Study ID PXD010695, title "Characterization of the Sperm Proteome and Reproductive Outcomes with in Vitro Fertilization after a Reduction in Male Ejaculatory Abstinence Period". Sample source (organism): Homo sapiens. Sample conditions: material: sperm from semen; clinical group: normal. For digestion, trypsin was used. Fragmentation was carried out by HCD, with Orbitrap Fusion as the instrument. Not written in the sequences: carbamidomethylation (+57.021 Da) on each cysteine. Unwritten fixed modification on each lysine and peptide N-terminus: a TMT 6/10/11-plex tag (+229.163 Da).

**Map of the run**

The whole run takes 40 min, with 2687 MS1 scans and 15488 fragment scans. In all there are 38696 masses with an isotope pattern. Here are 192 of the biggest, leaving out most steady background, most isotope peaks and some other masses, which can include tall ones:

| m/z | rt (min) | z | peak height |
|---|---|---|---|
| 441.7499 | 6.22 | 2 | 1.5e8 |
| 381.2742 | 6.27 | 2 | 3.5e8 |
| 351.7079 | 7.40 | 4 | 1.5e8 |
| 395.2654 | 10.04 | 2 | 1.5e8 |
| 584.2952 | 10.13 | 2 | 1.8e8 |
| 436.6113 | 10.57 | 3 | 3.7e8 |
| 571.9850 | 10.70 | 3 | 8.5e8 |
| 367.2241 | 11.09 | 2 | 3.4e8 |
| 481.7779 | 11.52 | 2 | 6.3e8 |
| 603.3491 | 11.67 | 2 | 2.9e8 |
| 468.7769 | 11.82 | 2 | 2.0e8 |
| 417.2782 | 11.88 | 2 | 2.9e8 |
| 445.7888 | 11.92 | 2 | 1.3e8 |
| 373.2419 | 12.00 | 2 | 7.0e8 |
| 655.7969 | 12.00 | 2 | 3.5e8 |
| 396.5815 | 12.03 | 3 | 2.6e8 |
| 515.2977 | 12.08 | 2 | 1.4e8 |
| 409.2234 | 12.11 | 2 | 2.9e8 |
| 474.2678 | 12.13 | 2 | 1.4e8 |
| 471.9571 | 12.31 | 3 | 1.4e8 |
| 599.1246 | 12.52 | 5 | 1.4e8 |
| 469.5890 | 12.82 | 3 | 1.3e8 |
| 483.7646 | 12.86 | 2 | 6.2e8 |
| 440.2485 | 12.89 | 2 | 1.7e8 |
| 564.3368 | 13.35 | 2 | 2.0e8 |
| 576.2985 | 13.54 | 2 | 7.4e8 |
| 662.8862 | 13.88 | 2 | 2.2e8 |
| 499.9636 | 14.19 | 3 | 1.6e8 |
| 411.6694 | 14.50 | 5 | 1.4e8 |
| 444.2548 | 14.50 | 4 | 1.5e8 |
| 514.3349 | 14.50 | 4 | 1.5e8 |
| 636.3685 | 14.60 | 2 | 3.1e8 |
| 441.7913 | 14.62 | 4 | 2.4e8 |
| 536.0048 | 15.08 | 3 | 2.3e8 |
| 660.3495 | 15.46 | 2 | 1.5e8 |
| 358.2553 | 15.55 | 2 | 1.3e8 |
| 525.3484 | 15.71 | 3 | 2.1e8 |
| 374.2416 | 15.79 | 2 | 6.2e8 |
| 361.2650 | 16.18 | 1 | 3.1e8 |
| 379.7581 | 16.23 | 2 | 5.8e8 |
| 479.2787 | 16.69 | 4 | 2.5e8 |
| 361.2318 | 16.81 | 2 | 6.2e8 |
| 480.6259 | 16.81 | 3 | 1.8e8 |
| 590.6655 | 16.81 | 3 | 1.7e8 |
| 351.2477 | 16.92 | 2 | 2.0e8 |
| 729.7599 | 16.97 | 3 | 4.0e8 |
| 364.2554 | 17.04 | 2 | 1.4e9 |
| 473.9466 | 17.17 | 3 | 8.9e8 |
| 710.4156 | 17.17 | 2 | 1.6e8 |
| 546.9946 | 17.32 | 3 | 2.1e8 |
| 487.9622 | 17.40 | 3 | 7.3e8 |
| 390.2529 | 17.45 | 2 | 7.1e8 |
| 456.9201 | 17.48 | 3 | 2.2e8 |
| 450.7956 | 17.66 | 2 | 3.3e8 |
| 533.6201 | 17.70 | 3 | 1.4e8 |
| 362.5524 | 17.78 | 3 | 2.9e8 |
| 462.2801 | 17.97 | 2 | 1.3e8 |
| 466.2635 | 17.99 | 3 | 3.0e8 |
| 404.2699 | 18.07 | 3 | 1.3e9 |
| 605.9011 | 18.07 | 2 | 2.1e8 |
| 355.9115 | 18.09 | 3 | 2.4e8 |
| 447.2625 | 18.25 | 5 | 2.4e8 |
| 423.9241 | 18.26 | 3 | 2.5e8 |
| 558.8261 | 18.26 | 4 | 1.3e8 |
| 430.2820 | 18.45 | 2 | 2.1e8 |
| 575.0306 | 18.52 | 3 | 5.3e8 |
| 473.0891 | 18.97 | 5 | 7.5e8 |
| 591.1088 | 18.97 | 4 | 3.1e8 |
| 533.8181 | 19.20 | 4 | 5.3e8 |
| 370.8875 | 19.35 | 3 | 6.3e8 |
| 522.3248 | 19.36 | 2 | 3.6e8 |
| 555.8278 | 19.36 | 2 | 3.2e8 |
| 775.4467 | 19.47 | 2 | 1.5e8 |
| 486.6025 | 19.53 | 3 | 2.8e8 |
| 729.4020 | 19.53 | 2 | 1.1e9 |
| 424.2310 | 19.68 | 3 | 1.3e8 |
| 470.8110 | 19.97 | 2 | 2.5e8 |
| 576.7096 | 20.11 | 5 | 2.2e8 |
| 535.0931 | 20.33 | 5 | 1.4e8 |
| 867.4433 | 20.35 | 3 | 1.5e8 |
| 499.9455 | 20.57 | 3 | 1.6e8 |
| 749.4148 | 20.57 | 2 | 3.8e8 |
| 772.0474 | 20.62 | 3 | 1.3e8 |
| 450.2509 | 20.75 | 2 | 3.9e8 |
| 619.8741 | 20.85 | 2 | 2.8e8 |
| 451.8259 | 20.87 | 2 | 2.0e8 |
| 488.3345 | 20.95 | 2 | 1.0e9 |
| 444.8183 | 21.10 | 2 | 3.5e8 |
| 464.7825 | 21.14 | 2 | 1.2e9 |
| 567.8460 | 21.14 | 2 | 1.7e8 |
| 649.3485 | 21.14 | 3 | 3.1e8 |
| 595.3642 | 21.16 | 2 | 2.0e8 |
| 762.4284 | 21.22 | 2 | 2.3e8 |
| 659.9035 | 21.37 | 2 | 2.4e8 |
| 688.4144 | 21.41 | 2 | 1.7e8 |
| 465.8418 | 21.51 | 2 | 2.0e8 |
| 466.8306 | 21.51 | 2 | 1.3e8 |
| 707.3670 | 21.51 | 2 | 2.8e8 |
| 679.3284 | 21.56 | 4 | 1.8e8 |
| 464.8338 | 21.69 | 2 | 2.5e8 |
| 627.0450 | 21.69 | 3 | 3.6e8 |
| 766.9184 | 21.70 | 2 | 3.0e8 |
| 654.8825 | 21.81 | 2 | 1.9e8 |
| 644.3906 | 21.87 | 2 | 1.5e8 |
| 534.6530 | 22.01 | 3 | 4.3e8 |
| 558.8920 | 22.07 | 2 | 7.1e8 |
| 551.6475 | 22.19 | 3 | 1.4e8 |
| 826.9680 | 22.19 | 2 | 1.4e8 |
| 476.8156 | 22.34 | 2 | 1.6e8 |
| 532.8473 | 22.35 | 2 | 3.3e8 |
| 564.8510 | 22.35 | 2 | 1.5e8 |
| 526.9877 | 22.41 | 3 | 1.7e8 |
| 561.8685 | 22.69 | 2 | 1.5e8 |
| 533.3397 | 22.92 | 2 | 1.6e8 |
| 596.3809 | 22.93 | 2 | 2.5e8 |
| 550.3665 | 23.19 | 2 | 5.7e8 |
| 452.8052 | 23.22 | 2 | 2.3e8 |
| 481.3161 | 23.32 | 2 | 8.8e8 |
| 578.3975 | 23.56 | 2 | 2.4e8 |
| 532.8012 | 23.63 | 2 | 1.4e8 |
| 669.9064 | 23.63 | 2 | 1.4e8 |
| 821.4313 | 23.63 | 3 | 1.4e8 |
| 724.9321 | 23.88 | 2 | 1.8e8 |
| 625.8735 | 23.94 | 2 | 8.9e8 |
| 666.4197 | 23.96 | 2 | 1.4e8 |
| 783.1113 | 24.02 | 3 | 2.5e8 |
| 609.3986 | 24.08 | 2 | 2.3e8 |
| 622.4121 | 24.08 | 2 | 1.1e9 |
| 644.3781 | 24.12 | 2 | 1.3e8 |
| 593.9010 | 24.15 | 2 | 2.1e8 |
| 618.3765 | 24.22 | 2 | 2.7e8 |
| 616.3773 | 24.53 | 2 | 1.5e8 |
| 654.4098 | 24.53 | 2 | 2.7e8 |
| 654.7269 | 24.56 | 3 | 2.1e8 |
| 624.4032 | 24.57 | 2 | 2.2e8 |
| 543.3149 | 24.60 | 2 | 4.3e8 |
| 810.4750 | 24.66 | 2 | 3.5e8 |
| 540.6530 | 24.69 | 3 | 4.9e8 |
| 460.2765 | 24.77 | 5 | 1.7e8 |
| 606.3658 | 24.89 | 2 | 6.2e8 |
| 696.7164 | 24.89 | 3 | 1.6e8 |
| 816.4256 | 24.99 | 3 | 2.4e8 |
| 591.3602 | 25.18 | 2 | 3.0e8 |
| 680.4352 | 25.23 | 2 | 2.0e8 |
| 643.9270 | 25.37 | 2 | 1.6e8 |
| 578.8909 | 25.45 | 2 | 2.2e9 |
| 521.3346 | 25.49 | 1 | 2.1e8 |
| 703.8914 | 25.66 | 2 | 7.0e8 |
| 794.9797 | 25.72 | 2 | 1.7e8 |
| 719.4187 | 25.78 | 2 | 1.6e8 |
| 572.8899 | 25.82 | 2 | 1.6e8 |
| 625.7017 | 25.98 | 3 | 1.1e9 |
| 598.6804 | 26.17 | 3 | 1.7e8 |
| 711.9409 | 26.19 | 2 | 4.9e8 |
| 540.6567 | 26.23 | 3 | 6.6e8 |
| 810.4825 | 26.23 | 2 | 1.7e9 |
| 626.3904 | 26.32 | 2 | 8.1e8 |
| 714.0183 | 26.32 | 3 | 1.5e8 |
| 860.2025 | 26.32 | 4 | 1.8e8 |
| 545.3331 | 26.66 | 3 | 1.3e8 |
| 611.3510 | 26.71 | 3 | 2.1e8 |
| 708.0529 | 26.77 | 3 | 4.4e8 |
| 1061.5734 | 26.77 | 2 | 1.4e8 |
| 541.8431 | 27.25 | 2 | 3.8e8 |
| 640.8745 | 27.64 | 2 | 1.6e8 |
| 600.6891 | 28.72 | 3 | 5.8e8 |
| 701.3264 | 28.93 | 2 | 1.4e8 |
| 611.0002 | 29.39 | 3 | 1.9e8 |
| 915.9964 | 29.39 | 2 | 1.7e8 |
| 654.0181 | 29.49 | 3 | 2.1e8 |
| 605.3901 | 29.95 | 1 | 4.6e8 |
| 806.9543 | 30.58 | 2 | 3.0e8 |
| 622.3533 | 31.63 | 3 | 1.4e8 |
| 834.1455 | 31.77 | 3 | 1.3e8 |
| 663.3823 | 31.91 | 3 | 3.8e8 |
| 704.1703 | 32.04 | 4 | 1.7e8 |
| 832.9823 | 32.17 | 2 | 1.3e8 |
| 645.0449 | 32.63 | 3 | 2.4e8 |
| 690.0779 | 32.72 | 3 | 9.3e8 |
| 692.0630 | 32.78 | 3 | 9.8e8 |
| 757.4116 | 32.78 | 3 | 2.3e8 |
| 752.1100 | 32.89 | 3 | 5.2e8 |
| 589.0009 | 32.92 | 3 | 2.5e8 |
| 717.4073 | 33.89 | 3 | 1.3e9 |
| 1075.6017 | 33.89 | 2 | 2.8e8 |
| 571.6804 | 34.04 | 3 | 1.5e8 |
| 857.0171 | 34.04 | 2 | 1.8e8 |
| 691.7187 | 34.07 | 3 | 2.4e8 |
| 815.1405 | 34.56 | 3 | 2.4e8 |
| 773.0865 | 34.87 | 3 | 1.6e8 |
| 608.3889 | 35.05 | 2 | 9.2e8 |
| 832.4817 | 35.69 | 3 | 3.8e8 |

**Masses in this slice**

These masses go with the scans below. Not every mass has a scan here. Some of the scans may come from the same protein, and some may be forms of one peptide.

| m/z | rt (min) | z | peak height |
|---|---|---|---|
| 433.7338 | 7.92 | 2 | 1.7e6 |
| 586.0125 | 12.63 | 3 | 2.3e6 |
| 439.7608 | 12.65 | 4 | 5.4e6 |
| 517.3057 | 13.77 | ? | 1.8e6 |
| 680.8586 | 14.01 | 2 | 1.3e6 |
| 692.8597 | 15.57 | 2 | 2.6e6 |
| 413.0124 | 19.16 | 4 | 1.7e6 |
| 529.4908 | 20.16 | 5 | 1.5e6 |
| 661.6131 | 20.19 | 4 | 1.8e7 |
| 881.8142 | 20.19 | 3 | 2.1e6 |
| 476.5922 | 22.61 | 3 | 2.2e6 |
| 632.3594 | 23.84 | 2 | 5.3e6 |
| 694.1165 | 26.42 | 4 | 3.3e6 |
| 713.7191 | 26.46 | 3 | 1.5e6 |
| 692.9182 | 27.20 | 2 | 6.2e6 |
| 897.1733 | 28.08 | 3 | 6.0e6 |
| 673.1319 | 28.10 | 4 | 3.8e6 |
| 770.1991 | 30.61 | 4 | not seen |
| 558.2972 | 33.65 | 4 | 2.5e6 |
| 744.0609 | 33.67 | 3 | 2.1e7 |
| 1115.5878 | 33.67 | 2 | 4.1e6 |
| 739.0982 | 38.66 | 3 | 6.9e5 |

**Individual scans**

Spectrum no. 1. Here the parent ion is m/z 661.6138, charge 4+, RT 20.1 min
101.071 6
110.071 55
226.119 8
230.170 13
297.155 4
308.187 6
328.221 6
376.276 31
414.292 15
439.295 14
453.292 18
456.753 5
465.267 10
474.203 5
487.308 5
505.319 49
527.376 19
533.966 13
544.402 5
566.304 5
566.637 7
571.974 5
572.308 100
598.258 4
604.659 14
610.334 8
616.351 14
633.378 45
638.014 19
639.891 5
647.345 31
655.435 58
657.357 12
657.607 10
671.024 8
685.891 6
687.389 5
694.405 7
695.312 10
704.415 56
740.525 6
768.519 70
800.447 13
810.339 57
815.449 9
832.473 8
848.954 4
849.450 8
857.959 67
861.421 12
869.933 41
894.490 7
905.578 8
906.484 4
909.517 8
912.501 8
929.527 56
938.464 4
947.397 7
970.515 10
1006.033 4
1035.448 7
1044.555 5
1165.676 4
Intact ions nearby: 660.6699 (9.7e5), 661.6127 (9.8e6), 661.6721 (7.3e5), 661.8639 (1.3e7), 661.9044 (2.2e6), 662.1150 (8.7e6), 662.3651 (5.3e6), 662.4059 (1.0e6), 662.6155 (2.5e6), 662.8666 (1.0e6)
Explained peaks: 376.276 [y1 +K]; 505.319 [y2 +E]; 633.378 [y3 +Q]; 704.415 [y4 +A]; 832.473 [y5 +Q]; 929.527 [y6 +P]; 465.267 [y6^2]; 1044.555 [y7 +D]; 869.933 [y13^2]; 938.464 [y14^2 +H]; 414.292 [b2 +LA]; 527.376 [b3 +L]; 655.435 [b4 +Q]; 768.519 [b5 +L]; 905.578 [b6 +H]; 453.292 [b6^2]; 694.405 [b10^2]; 800.447 [b12^2 +PD]; 533.966 [b12^3]; 857.959 [b13^2 +D]; 572.308 [b13^3]; 906.484 [b14^2 +P]; 604.659 [b14^3]; 970.515 [b15^2 +Q]; 647.345 [b15^3]; 1006.033 [b16^2 +A]; 671.024 [b16^3]; 487.308 [y2-H2O]; 616.351 [y3-NH3]; 308.187 [y3-H2O^2]; 687.389 [y4-NH3]; 815.449 [y5-NH3]; 912.501 [y6-NH3]; 456.753 [y6-NH3^2]; 861.421 [y13-NH3^2]; 685.891 [b10-NH3^2]; 848.954 [b13-H2O^2]; 849.450 [b13-NH3^2]; 740.525 [a5]; 657.357 [p-NH3^4]; 226.119 [int PQ]; 297.155 [int PQA]; 695.312 [int PDRNPD]; 101.071 [immonium Q]; 110.071 [immonium H]; 230.170 [tag ion]; 657.607 [p-NH3^4 13C]
Putative peptide: LALQLHPDRNPDDPQAQEK, confident
Source protein: DnaJ homolog subfamily B member 11 (DNAJB11, Q9UBS4)

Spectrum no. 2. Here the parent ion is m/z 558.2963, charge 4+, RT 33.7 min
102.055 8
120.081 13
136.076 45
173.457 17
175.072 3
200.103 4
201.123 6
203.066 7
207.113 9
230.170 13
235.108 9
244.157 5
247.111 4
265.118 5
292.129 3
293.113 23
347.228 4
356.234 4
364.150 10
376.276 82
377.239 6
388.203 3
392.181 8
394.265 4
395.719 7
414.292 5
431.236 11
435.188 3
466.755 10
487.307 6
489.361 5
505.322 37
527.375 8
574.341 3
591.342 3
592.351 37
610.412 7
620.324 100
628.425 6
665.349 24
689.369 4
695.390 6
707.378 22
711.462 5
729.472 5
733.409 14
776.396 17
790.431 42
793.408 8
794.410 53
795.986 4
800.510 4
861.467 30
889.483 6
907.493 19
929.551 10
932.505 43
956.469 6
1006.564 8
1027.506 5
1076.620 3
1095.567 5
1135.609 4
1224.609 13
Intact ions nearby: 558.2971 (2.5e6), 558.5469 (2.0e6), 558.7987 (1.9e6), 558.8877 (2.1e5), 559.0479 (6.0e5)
Explained peaks: 376.276 [y1 +K]; 505.322 [y2 +E]; 592.351 [y3 +S]; 707.378 [y4 +D]; 794.410 [y5 +S]; 907.493 [y6 +L]; 1006.564 [y7 +V]; 1135.609 [y8 +E]; 377.239 [b1 +F]; 620.324 [b3 +QD]; 733.409 [b4 +L]; 790.431 [b5 +G]; 861.467 [b6 +A]; 932.505 [b7 +A]; 1095.567 [b8 +Y]; 1224.609 [b9 +E]; 487.307 [y2-H2O]; 244.157 [y2-H2O^2]; 574.341 [y3-H2O]; 689.369 [y4-H2O]; 776.396 [y5-H2O]; 889.483 [y6-H2O]; 175.072 [int SD-CO]; 200.103 [int GAA]; 201.123 [int LS]; 203.066 [int SD]; 207.113 [int AY-CO]; 235.108 [int AY]; 265.118 [int YE-CO]; 293.113 [int YE]; 364.150 [int AYE]; 392.181 [int YEV]; 435.188 [int AAYE]; 102.055 [immonium E]; 120.081 [immonium F]; 136.076 [immonium Y]; 230.170 [tag ion]
Putative peptide: FQDLGAAYEVLSDSEK, confident
Source protein: DnaJ homolog subfamily B member 11 (DNAJB11, Q9UBS4)

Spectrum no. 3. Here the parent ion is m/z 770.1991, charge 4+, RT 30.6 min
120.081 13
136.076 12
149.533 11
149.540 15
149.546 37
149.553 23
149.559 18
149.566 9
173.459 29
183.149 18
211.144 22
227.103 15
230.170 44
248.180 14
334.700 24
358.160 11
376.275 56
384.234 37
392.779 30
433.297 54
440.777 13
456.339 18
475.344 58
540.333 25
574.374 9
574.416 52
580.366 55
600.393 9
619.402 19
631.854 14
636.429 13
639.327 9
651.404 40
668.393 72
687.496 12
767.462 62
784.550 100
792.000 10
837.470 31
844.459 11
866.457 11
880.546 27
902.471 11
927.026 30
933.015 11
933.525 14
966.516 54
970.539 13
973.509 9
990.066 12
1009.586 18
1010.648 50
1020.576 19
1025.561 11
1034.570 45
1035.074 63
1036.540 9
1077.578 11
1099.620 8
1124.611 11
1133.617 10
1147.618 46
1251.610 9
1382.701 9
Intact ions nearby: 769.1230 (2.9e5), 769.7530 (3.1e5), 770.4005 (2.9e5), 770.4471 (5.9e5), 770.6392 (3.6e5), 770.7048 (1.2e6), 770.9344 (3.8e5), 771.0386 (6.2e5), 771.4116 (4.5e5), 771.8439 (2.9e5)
Explained peaks: 376.275 [y1 +K]; 475.344 [y2 +V]; 574.416 [y3 +V]; 687.496 [y4 +L]; 784.550 [y5 +P]; 392.779 [y5^2]; 1010.648 [y7 +PE]; 792.000 [y10^2 +KSQ]; 1099.620 [y15^2]; 540.333 [b4]; 668.393 [b5 +Q]; 767.462 [b6 +V]; 880.546 [b7 +L]; 1009.586 [b8 +E]; 1124.611 [b9 +D]; 1382.701 [b11 +EE]; 927.026 [b13^2 +LK]; 970.539 [b14^2 +S]; 1034.570 [b15^2 +Q]; 1147.618 [b17^2 +PE]; 1025.561 [b15-H2O^2]; 183.149 [int PL-CO]; 211.144 [int PL]; 227.103 [int PE]; 358.160 [int LED]; 600.393 [int ELK]; 230.170 [tag ion]; 1035.074 [b15^2 13C]
Putative peptide: GGPVQVLEDEELKSQPEPLVVK, confident
Source protein: Methanethiol oxidase (SELENBP1, Q13228)

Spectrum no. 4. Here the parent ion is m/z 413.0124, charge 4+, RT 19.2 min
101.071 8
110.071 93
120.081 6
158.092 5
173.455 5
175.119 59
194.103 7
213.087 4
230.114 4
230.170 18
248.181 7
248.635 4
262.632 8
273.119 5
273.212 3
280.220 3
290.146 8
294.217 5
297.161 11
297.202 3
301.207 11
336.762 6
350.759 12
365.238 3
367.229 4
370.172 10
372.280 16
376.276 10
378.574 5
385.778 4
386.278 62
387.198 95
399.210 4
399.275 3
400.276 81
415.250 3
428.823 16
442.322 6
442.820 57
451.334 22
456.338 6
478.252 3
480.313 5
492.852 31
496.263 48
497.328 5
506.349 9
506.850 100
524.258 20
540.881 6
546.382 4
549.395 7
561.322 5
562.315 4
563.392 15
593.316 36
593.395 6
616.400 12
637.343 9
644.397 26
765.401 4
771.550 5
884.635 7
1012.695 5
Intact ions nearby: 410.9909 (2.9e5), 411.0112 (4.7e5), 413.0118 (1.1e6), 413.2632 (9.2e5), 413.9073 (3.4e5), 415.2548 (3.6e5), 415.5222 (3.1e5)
Explained peaks: 175.119 [y1 +R]; 290.146 [y2 +D]; 387.198 [y3 +P]; 194.103 [y3^2]; 524.258 [y4 +H]; 262.632 [y4^2]; 637.343 [y5 +L]; 765.401 [y6 +Q]; 294.217 [b1^2 +K]; 350.759 [b2^2 +L]; 771.550 [b3 +A]; 386.278 [b3^2]; 884.635 [b4 +L]; 442.820 [b4^2]; 1012.695 [b5 +Q]; 506.850 [b5^2]; 563.392 [b6^2 +L]; 158.092 [y1-NH3]; 273.119 [y2-NH3]; 370.172 [y3-NH3]; 213.087 [int PD]; 101.071 [immonium Q]; 110.071 [immonium H]; 230.170 [tag ion]
Putative peptide: KLALQLHPDR, confident
Source protein: DnaJ homolog subfamily B member 11 (DNAJB11, Q9UBS4)

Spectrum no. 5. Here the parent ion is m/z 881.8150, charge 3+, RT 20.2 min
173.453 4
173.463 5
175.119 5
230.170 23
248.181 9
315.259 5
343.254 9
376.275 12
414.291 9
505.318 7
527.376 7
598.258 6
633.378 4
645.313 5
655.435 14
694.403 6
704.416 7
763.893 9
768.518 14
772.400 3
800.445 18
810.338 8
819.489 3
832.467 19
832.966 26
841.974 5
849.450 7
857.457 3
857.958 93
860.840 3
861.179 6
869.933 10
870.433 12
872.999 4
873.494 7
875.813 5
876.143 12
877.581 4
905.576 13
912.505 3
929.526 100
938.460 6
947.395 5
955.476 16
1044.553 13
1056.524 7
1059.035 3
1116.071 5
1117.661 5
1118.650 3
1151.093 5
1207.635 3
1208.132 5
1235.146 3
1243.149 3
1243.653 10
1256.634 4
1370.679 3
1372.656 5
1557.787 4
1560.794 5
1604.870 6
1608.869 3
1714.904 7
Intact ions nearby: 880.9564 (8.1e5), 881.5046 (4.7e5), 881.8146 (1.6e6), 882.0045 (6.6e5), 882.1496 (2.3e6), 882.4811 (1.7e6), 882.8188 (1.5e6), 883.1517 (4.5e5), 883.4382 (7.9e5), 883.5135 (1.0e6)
The same neutral mass as scan 1, in a different charge state and at about the same time. Shared peaks include scan 1's y2, y3, y4, y5, y6, y7, y13^2 and y14^2.
Explained peaks: 376.275 [y1 +K]; 505.318 [y2 +E]; 633.378 [y3 +Q]; 704.416 [y4 +A]; 832.467 [y5 +Q]; 929.526 [y6 +P]; 1044.553 [y7 +D]; 1256.634 [y9 +PD]; 1370.679 [y10 +N]; 763.893 [y11^2 +R]; 869.933 [y13^2 +PD]; 938.460 [y14^2 +H]; 1059.035 [y16^2 +QL]; 1151.093 [y18^2 +AL]; 343.254 [b1 +L]; 414.291 [b2 +A]; 527.376 [b3 +L]; 655.435 [b4 +Q]; 768.518 [b5 +L]; 905.576 [b6 +H]; 1117.661 [b8 +PD]; 694.403 [b10^2 +RN]; 800.445 [b12^2 +PD]; 1714.904 [b13 +D]; 857.958 [b13^2]; 912.505 [y6-NH3]; 849.450 [b13-NH3^2]; 315.259 [a1]; 877.581 [a6]; 875.813 [p-H2O^3]; 876.143 [p-NH3^3]; 230.170 [tag ion]; 870.433 [y13^2 13C]
Putative peptide: LALQLHPDRNPDDPQAQEK, confident
Source protein: DnaJ homolog subfamily B member 11 (DNAJB11, Q9UBS4)

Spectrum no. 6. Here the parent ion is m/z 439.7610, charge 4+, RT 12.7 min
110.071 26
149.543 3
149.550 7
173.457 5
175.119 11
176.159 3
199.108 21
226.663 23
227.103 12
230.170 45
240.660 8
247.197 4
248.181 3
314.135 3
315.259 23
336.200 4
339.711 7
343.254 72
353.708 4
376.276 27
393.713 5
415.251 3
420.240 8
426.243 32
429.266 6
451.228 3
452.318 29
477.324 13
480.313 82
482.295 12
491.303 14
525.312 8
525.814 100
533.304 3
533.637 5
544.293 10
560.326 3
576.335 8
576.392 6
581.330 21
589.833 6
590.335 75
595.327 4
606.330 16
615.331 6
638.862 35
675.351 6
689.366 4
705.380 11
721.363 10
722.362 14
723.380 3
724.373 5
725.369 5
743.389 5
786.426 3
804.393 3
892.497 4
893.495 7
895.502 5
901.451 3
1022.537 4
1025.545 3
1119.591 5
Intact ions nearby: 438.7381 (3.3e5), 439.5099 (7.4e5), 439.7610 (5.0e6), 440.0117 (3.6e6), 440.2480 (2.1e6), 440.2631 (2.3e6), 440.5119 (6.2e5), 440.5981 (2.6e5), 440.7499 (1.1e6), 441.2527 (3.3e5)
Explained peaks: 376.276 [y1 +K]; 491.303 [y2 +D]; 606.330 [y3 +D]; 482.295 [y4^2 +K]; 525.814 [y5^2 +S]; 590.335 [y6^2 +E]; 638.862 [y7^2 +P]; 426.243 [y7^3]; 343.254 [b1 +L]; 480.313 [b2 +H]; 240.660 [b2^2]; 353.708 [b4^2 +PE]; 581.330 [y6-H2O^2]; 315.259 [a1]; 452.318 [a2]; 199.108 [int PE-CO]; 227.103 [int PE]; 314.135 [int PES]; 560.326 [int SKD]; 675.351 [int SKDD]; 689.366 [int ESKD]; 901.451 [int PESKDD]; 110.071 [immonium H]; 230.170 [tag ion]
Putative peptide: LHPESKDDK, confident
Source protein: T-complex protein 1 subunit alpha (TCP1, P17987)

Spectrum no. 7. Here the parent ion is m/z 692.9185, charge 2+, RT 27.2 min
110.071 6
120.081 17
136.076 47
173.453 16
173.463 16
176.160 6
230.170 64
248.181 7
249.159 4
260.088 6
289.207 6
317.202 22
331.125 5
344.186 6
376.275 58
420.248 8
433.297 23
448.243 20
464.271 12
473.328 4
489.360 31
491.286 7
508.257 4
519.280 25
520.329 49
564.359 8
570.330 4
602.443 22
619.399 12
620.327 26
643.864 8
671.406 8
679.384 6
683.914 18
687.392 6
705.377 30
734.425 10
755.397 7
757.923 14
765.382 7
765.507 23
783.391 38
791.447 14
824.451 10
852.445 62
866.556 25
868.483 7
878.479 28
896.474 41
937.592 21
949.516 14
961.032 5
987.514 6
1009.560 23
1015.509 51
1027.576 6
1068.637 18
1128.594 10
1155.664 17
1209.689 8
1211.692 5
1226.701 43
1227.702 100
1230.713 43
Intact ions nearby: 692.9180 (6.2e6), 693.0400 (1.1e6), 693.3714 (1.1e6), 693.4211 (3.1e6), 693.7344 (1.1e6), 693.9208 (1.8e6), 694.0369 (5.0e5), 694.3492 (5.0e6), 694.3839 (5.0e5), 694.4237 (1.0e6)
Explained peaks: 376.275 [y1 +K]; 489.360 [y2 +L]; 602.443 [y3 +I]; 765.507 [y4 +Y]; 866.556 [y5 +T]; 937.592 [y6 +A]; 1068.637 [y7 +M]; 317.202 [b1 +S]; 448.243 [b2 +M]; 519.280 [b3 +A]; 620.327 [b4 +T]; 783.391 [b5 +Y]; 896.474 [b6 +I]; 1009.560 [b7 +L]; 765.382 [b5-H2O]; 289.207 [a1]; 420.248 [a2]; 491.286 [a3]; 755.397 [a5]; 868.483 [a6]; 683.914 [p-H2O^2]; 136.076 [immonium Y]; 230.170 [tag ion]
Putative peptide: SMATYILK, confident
Source protein: Mechanosensitive cation channel TMEM63A (TMEM63A, O94886)
Further peaks fit a co-eluting peptide: YAPSGFYIASGDVSGK, charge 3, m/z 693.04; its peaks: 433.297 [y2]; 464.271 [b2]; 520.329 [y3]; 619.399 [y4]; 705.377 [b5]; 734.425 [y5]; 791.447 [y6]; 852.445 [b6]; 878.479 [y7]; 949.516 [y8]; 1015.509 [b7]; 1128.594 [b8]

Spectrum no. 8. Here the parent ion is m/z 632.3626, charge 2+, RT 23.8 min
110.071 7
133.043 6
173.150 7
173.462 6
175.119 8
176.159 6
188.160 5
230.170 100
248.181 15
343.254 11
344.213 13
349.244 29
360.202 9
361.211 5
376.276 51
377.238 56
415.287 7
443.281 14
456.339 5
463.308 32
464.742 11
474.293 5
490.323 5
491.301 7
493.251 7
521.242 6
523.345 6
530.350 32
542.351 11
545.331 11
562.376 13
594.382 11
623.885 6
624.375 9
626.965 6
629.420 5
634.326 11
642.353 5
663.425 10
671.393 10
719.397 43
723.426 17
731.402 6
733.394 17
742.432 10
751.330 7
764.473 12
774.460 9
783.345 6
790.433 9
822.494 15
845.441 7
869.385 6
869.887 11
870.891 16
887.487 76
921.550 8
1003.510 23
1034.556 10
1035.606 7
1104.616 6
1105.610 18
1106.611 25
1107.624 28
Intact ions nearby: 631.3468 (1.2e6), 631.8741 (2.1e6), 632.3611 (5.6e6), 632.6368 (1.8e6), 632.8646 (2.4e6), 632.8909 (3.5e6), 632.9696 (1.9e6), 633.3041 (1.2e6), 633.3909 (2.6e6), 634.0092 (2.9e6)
Explained peaks: 376.276 [y1 +K]; 491.301 [y2 +D]; 719.397 [y4 +PM]; 360.202 [y4^2]; 790.433 [y5 +A]; 887.487 [y6 +P]; 377.238 [b1 +F]; 474.293 [b2 +P]; 545.331 [b3 +A]; 624.375 [b4-H2O]; 349.244 [a1]; 230.170 [tag ion]
Putative peptide: FPAPMDK, fairly confident
Source protein: Dynein axonemal heavy chain 12 (DNAH12, Q6ZR08)

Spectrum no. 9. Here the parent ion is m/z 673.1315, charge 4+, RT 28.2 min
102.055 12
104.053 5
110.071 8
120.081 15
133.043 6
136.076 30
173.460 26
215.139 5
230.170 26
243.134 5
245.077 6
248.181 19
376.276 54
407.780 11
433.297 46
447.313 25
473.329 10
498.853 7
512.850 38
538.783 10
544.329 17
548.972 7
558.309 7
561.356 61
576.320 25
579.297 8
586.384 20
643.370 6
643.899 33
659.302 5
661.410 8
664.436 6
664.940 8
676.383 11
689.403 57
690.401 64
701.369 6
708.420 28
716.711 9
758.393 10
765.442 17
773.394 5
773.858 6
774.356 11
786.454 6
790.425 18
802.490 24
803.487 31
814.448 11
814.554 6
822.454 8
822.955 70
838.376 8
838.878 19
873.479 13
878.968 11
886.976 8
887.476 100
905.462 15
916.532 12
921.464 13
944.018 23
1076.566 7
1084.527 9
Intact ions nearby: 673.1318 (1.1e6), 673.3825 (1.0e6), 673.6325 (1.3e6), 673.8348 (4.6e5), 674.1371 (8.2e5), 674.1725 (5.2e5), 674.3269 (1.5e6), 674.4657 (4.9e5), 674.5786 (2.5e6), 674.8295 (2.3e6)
Explained peaks: 376.276 [y1 +K]; 447.313 [y2 +A]; 561.356 [y3 +N]; 690.401 [y4 +E]; 803.487 [y5 +I]; 814.554 [b3 +KIN]; 407.780 [b3^2]; 512.850 [b5^2 +PI]; 586.384 [b6^2 +F]; 643.899 [b7^2 +D]; 708.420 [b8^2 +E]; 765.442 [b9^2 +N]; 822.955 [b10^2 +D]; 887.476 [b11^2 +E]; 944.018 [b12^2 +L]; 544.329 [y3-NH3]; 786.454 [y5-NH3]; 814.448 [b10-NH3^2]; 878.968 [b11-NH3^2]; 215.139 [int EL-CO]; 243.134 [int EL]; 245.077 [int DE]; 102.055 [immonium E]; 120.081 [immonium F]; 230.170 [tag ion]
Putative peptide: KINPIFDENDELIENAK, confident
Source protein: Dynein axonemal heavy chain 12 (DNAH12, Q6ZR08)

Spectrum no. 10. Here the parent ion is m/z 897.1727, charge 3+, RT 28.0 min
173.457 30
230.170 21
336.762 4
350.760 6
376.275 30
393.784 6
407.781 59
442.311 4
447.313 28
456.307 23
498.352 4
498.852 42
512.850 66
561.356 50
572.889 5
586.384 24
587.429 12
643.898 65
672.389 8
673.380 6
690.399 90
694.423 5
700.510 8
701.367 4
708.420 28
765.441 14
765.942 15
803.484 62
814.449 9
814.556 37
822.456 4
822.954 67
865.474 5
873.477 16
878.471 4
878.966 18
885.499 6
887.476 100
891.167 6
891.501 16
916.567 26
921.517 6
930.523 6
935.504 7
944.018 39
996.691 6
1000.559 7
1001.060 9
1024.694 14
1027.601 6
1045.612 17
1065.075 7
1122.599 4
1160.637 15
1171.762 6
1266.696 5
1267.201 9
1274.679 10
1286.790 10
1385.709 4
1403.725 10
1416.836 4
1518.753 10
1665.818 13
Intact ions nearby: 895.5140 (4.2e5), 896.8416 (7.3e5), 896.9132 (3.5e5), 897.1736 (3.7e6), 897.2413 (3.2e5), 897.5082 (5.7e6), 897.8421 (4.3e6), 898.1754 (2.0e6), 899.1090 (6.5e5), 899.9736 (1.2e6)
Same neutral mass as scan 9, at another charge and at about the same time. Shared peaks include scan 9's b10^2, b11^2, b12^2, y1, y2, y3, y4 and y5.
Explained peaks: 376.275 [y1 +K]; 447.313 [y2 +A]; 561.356 [y3 +N]; 690.399 [y4 +E]; 803.484 [y5 +I]; 916.567 [y6 +L]; 1045.612 [y7 +E]; 1160.637 [y8 +D]; 1274.679 [y9 +N]; 1403.725 [y10 +E]; 1518.753 [y11 +D]; 1665.818 [y12 +F]; 587.429 [b1 +K]; 700.510 [b2 +I]; 350.760 [b2^2]; 814.556 [b3 +N]; 407.781 [b3^2]; 456.307 [b4^2 +P]; 1024.694 [b5 +I]; 512.850 [b5^2]; 1171.762 [b6 +F]; 586.384 [b6^2]; 1286.790 [b7 +D]; 643.898 [b7^2]; 708.420 [b8^2 +E]; 765.441 [b9^2 +N]; 822.954 [b10^2 +D]; 887.476 [b11^2 +E]; 944.018 [b12^2 +L]; 1000.559 [b13^2 +I]; 1065.075 [b14^2 +E]; 672.389 [y4-H2O]; 1027.601 [y7-H2O]; 1385.709 [y10-H2O]; 878.471 [b11-H2O^2]; 878.966 [b11-NH3^2]; 935.504 [b12-NH3^2]; 996.691 [a5]; 891.167 [p-H2O^3]; 891.501 [p-NH3^3]; 230.170 [tag ion]; 765.942 [b9^2 13C]; 1001.060 [b13^2 13C]
Putative peptide: KINPIFDENDELIENAK, confident
Source protein: Dynein axonemal heavy chain 12 (DNAH12, Q6ZR08)

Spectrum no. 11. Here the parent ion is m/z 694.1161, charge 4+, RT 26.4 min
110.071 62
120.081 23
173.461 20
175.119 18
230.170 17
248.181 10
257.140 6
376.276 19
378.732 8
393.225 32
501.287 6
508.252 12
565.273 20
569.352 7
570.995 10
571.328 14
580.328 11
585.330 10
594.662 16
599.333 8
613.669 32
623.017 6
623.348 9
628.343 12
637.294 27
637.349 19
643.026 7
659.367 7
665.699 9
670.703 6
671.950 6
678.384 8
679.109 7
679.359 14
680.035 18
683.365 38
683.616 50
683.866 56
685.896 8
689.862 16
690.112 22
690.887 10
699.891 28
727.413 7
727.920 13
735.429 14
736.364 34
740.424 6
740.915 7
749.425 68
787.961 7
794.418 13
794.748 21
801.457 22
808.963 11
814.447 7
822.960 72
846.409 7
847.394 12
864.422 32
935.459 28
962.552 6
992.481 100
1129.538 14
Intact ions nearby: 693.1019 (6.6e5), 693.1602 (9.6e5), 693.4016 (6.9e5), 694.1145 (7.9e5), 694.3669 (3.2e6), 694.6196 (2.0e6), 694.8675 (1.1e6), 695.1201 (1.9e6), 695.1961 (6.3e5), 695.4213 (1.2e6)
Explained peaks: -
Putative peptide: no reliable match

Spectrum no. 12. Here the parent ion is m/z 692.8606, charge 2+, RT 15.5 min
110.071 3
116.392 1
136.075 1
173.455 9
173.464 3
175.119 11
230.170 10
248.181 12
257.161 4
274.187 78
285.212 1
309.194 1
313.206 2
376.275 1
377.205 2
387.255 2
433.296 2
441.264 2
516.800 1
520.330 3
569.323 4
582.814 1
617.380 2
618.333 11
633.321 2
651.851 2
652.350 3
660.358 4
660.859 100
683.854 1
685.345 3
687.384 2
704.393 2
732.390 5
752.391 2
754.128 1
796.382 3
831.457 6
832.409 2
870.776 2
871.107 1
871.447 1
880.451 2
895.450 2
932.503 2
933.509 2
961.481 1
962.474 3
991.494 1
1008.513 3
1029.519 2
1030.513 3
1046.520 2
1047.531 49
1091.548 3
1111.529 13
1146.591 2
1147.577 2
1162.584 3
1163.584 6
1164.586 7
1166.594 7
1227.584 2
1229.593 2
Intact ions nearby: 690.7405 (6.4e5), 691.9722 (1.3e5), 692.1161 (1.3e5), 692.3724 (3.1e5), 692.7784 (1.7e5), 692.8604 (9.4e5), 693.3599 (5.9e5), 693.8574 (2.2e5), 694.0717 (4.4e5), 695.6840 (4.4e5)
Explained peaks: 175.119 [y1 +R]; 274.187 [y2 +V]; 752.391 [y6]; 880.451 [y7 +Q]; 1008.513 [y8 +Q]; 377.205 [b1 +M[+15.9949]]; 633.321 [b3 +QQ]; 796.382 [b4 +Y]; 895.450 [b5 +V]; 1111.529 [b7 +TD]; 257.161 [y2-NH3]; 991.494 [y8-NH3]; 441.264 [b2-CH4SO]; 569.323 [b3-CH4SO]; 732.390 [b4-CH4SO]; 831.457 [b5-CH4SO]; 932.503 [b6-CH4SO]; 1047.531 [b7-CH4SO]; 1146.591 [b8-CH4SO]; 660.859 [p-CH4SO^2]; 683.854 [p-H2O^2]; 136.075 [immonium Y]; 230.170 [tag ion]; 933.509 [b6-CH4SO 13C]
Putative peptide: M[+15.9949]QQYVTDVR, confident
Source protein: Dynein axonemal heavy chain 12 (DNAH12, Q6ZR08)

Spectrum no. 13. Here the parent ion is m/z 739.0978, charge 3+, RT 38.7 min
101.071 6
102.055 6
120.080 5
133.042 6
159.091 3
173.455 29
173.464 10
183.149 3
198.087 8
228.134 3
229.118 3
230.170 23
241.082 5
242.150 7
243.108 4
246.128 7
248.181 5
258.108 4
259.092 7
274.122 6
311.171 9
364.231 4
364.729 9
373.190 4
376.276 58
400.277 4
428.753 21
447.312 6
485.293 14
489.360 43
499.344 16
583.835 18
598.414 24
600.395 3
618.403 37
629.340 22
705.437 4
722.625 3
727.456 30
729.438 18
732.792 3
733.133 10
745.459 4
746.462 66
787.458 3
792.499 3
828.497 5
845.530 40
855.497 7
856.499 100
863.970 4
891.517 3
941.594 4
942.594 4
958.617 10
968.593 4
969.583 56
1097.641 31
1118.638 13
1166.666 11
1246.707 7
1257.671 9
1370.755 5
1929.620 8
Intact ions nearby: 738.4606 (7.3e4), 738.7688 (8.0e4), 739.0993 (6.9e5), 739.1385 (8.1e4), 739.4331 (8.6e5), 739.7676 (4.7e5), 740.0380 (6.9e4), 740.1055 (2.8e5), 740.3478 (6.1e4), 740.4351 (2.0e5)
Explained peaks: 376.276 [y1 +K]; 489.360 [y2 +L]; 618.403 [y3 +E]; 746.462 [y4 +Q]; 845.530 [y5 +V]; 958.617 [y6 +L]; 1118.638 [y7 +C]; 1246.707 [y8 +Q]; 400.277 [b2 +VA]; 499.344 [b3 +V]; 598.414 [b4 +V]; 727.456 [b5 +E]; 856.499 [b6 +E]; 969.583 [b7 +I]; 1097.641 [b8 +Q]; 1257.671 [b9 +C]; 1370.755 [b10 +L]; 600.395 [y3-H2O]; 729.438 [y4-NH3]; 364.729 [y4-H2O^2]; 828.497 [y5-NH3]; 941.594 [y6-NH3]; 228.134 [int VQ]; 229.118 [int VE]; 241.082 [int EE-H2O]; 242.150 [int IQ]; 246.128 [int CL-CO]; 258.108 [int QE]; 259.092 [int EE]; 274.122 [int CL]; 373.190 [int CLV]; 101.071 [immonium Q]; 102.055 [immonium E]; 133.042 [immonium C(cam)]; 230.170 [tag ion]
Putative peptide: VAVVEEIQCLVQELK, confident
Source protein: Cilia- and flagella-associated protein 44 (CFAP44, Q96MT7)

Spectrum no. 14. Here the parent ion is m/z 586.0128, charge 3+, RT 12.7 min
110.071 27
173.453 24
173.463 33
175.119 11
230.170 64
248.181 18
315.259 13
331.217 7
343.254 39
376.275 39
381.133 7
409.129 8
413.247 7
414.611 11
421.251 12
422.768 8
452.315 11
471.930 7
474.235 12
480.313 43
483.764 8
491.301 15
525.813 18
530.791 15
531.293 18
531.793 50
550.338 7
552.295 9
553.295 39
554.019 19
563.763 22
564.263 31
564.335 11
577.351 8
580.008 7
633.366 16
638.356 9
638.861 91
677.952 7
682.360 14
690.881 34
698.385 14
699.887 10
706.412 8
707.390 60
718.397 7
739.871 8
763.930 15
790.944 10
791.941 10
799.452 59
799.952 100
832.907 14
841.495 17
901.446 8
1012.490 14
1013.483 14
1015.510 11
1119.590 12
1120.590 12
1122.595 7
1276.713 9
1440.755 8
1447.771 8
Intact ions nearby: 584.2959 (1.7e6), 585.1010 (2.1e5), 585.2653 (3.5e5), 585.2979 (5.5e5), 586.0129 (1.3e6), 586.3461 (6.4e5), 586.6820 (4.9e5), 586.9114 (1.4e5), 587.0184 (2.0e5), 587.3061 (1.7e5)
Same neutral mass as scan 6, in a different charge state and at about the same time. Shared peaks include scan 6's b1, b2, y1, y2, y5^2 and y7^2.
Explained peaks: 376.275 [y1 +K]; 491.301 [y2 +D]; 525.813 [y5^2 +SKD]; 1276.713 [y7 +PE]; 638.861 [y7^2]; 707.390 [y8^2 +H]; 471.930 [y8^3]; 343.254 [b1 +L]; 480.313 [b2 +H]; 706.412 [b4 +PE]; 633.366 [b7^2 +SKD]; 690.881 [b8^2 +D]; 698.385 [y8-H2O^2]; 682.360 [b8-NH3^2]; 315.259 [a1]; 452.315 [a2]; 580.008 [p-H2O^3]; 901.446 [int PESKDD]; 110.071 [immonium H]; 230.170 [tag ion]
Putative peptide: LHPESKDDK, confident
Source protein: T-complex protein 1 subunit alpha (TCP1, P17987)

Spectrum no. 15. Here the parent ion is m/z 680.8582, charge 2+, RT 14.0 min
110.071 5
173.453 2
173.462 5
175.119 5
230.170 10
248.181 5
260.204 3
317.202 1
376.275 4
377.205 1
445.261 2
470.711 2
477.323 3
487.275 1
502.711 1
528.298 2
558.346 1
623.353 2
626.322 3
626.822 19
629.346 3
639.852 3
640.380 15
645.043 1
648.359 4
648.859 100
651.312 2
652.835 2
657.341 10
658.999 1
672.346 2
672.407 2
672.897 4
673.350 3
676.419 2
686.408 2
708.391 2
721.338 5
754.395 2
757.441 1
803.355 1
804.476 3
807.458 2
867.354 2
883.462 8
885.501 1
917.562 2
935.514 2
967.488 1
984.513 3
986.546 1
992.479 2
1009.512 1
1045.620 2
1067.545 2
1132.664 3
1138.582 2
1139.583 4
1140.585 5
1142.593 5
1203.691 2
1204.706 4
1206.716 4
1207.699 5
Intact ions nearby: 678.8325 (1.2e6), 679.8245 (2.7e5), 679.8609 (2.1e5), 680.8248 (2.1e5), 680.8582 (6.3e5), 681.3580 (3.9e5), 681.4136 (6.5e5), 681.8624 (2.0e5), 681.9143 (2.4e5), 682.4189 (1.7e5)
Explained peaks: 175.119 [y1 +R]; 640.380 [y6]; 883.462 [y8 +NE]; 984.513 [y9 +T]; 377.205 [b1 +M[+15.9949]]; 721.338 [b4 +TNE]; 623.353 [y6-NH3]; 967.488 [y9-NH3]; 528.298 [b3-CH4SO]; 657.341 [b4-CH4SO]; 754.395 [b5-CH4SO]; 1009.512 [b8-CH4SO]; 648.859 [p-CH4SO^2]; 672.346 [p-NH3^2]; 230.170 [tag ion]
Putative peptide: M[+15.9949]TNEPPTGLR, fairly confident
Source protein: Dynein axonemal heavy chain 12 (DNAH12, Q6ZR08)

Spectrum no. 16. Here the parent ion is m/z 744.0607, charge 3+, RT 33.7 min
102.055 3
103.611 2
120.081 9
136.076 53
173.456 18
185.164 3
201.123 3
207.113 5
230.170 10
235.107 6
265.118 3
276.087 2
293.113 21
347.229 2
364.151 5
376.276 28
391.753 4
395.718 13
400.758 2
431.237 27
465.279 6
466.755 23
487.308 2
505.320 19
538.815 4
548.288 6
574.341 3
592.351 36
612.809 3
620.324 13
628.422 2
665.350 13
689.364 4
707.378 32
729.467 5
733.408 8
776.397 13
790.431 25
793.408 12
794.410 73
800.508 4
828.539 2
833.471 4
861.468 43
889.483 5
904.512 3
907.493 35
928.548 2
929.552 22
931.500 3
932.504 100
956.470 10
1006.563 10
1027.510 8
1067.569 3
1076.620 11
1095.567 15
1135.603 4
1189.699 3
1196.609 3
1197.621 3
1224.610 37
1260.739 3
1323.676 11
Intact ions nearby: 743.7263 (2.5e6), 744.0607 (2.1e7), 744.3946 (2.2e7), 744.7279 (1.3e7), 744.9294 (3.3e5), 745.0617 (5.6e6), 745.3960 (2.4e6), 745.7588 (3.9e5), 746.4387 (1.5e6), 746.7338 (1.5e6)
The same neutral mass as scan 2, at another charge and at about the same time. The peaks in common include that scan's y1, y2, y3, y4, y5, y6, y7 and y8.
Explained peaks: 376.276 [y1 +K]; 505.320 [y2 +E]; 592.351 [y3 +S]; 707.378 [y4 +D]; 794.410 [y5 +S]; 907.493 [y6 +L]; 1006.563 [y7 +V]; 1135.603 [y8 +E]; 620.324 [b3 +FQD]; 733.408 [b4 +L]; 790.431 [b5 +G]; 861.468 [b6 +A]; 932.504 [b7 +A]; 1095.567 [b8 +Y]; 1224.610 [b9 +E]; 1323.676 [b10 +V]; 487.308 [y2-H2O]; 574.341 [y3-H2O]; 689.364 [y4-H2O]; 776.397 [y5-H2O]; 889.483 [y6-H2O]; 833.471 [a6]; 904.512 [a7]; 1067.569 [a8]; 1196.609 [a9]; 201.123 [int LS]; 207.113 [int AY-CO]; 235.107 [int AY]; 265.118 [int YE-CO]; 293.113 [int YE]; 364.151 [int AYE]; 102.055 [immonium E]; 120.081 [immonium F]; 136.076 [immonium Y]; 230.170 [tag ion]; 1197.621 [a9 13C]
Putative peptide: FQDLGAAYEVLSDSEK, confident
Source protein: DnaJ homolog subfamily B member 11 (DNAJB11, Q9UBS4)

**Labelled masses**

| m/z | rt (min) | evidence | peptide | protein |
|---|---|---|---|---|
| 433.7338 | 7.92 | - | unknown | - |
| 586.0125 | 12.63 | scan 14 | LHPESKDDK | TCP1 |
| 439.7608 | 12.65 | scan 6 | LHPESKDDK | TCP1 |
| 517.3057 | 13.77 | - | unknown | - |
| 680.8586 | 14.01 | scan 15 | M[+15.9949]TNEPPTGLR | DNAH12 |
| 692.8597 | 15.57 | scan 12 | M[+15.9949]QQYVTDVR | DNAH12 |
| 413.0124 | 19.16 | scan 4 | KLALQLHPDR | DNAJB11 |
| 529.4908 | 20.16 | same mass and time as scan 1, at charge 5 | LALQLHPDRNPDDPQAQEK | DNAJB11 |
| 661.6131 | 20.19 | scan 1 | LALQLHPDRNPDDPQAQEK | DNAJB11 |
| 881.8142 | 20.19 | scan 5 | LALQLHPDRNPDDPQAQEK | DNAJB11 |
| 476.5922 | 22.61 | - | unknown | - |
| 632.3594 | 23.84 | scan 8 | FPAPMDK | DNAH12 |
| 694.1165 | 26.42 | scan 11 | unknown | - |
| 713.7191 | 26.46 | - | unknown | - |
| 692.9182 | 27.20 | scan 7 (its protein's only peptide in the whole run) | SMATYILK | TMEM63A (rests on one peptide) |
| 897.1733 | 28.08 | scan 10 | KINPIFDENDELIENAK | DNAH12 |
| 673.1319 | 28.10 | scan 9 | KINPIFDENDELIENAK | DNAH12 |
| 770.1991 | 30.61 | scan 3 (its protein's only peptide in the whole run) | GGPVQVLEDEELKSQPEPLVVK | SELENBP1 (rests on one peptide) |
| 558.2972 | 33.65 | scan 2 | FQDLGAAYEVLSDSEK | DNAJB11 |
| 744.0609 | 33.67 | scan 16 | FQDLGAAYEVLSDSEK | DNAJB11 |
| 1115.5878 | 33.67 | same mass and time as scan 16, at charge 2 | FQDLGAAYEVLSDSEK | DNAJB11 |
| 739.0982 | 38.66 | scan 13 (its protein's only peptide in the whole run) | VAVVEEIQCLVQELK | CFAP44 (rests on one peptide) |

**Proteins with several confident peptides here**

- Scans 1, 2, 4, 5 and 16: 3 peptides of DnaJ homolog subfamily B member 11 (DNAJB11, Q9UBS4). These scans cover residues 47-82 of its 358 residues.
- Scans 8, 9, 10, 12 and 15: 4 peptides of Dynein axonemal heavy chain 12 (DNAH12, Q6ZR08). These scans cover residues 582-598, 635-643, 2434-2440 and 2605-2614 of its 3092 residues.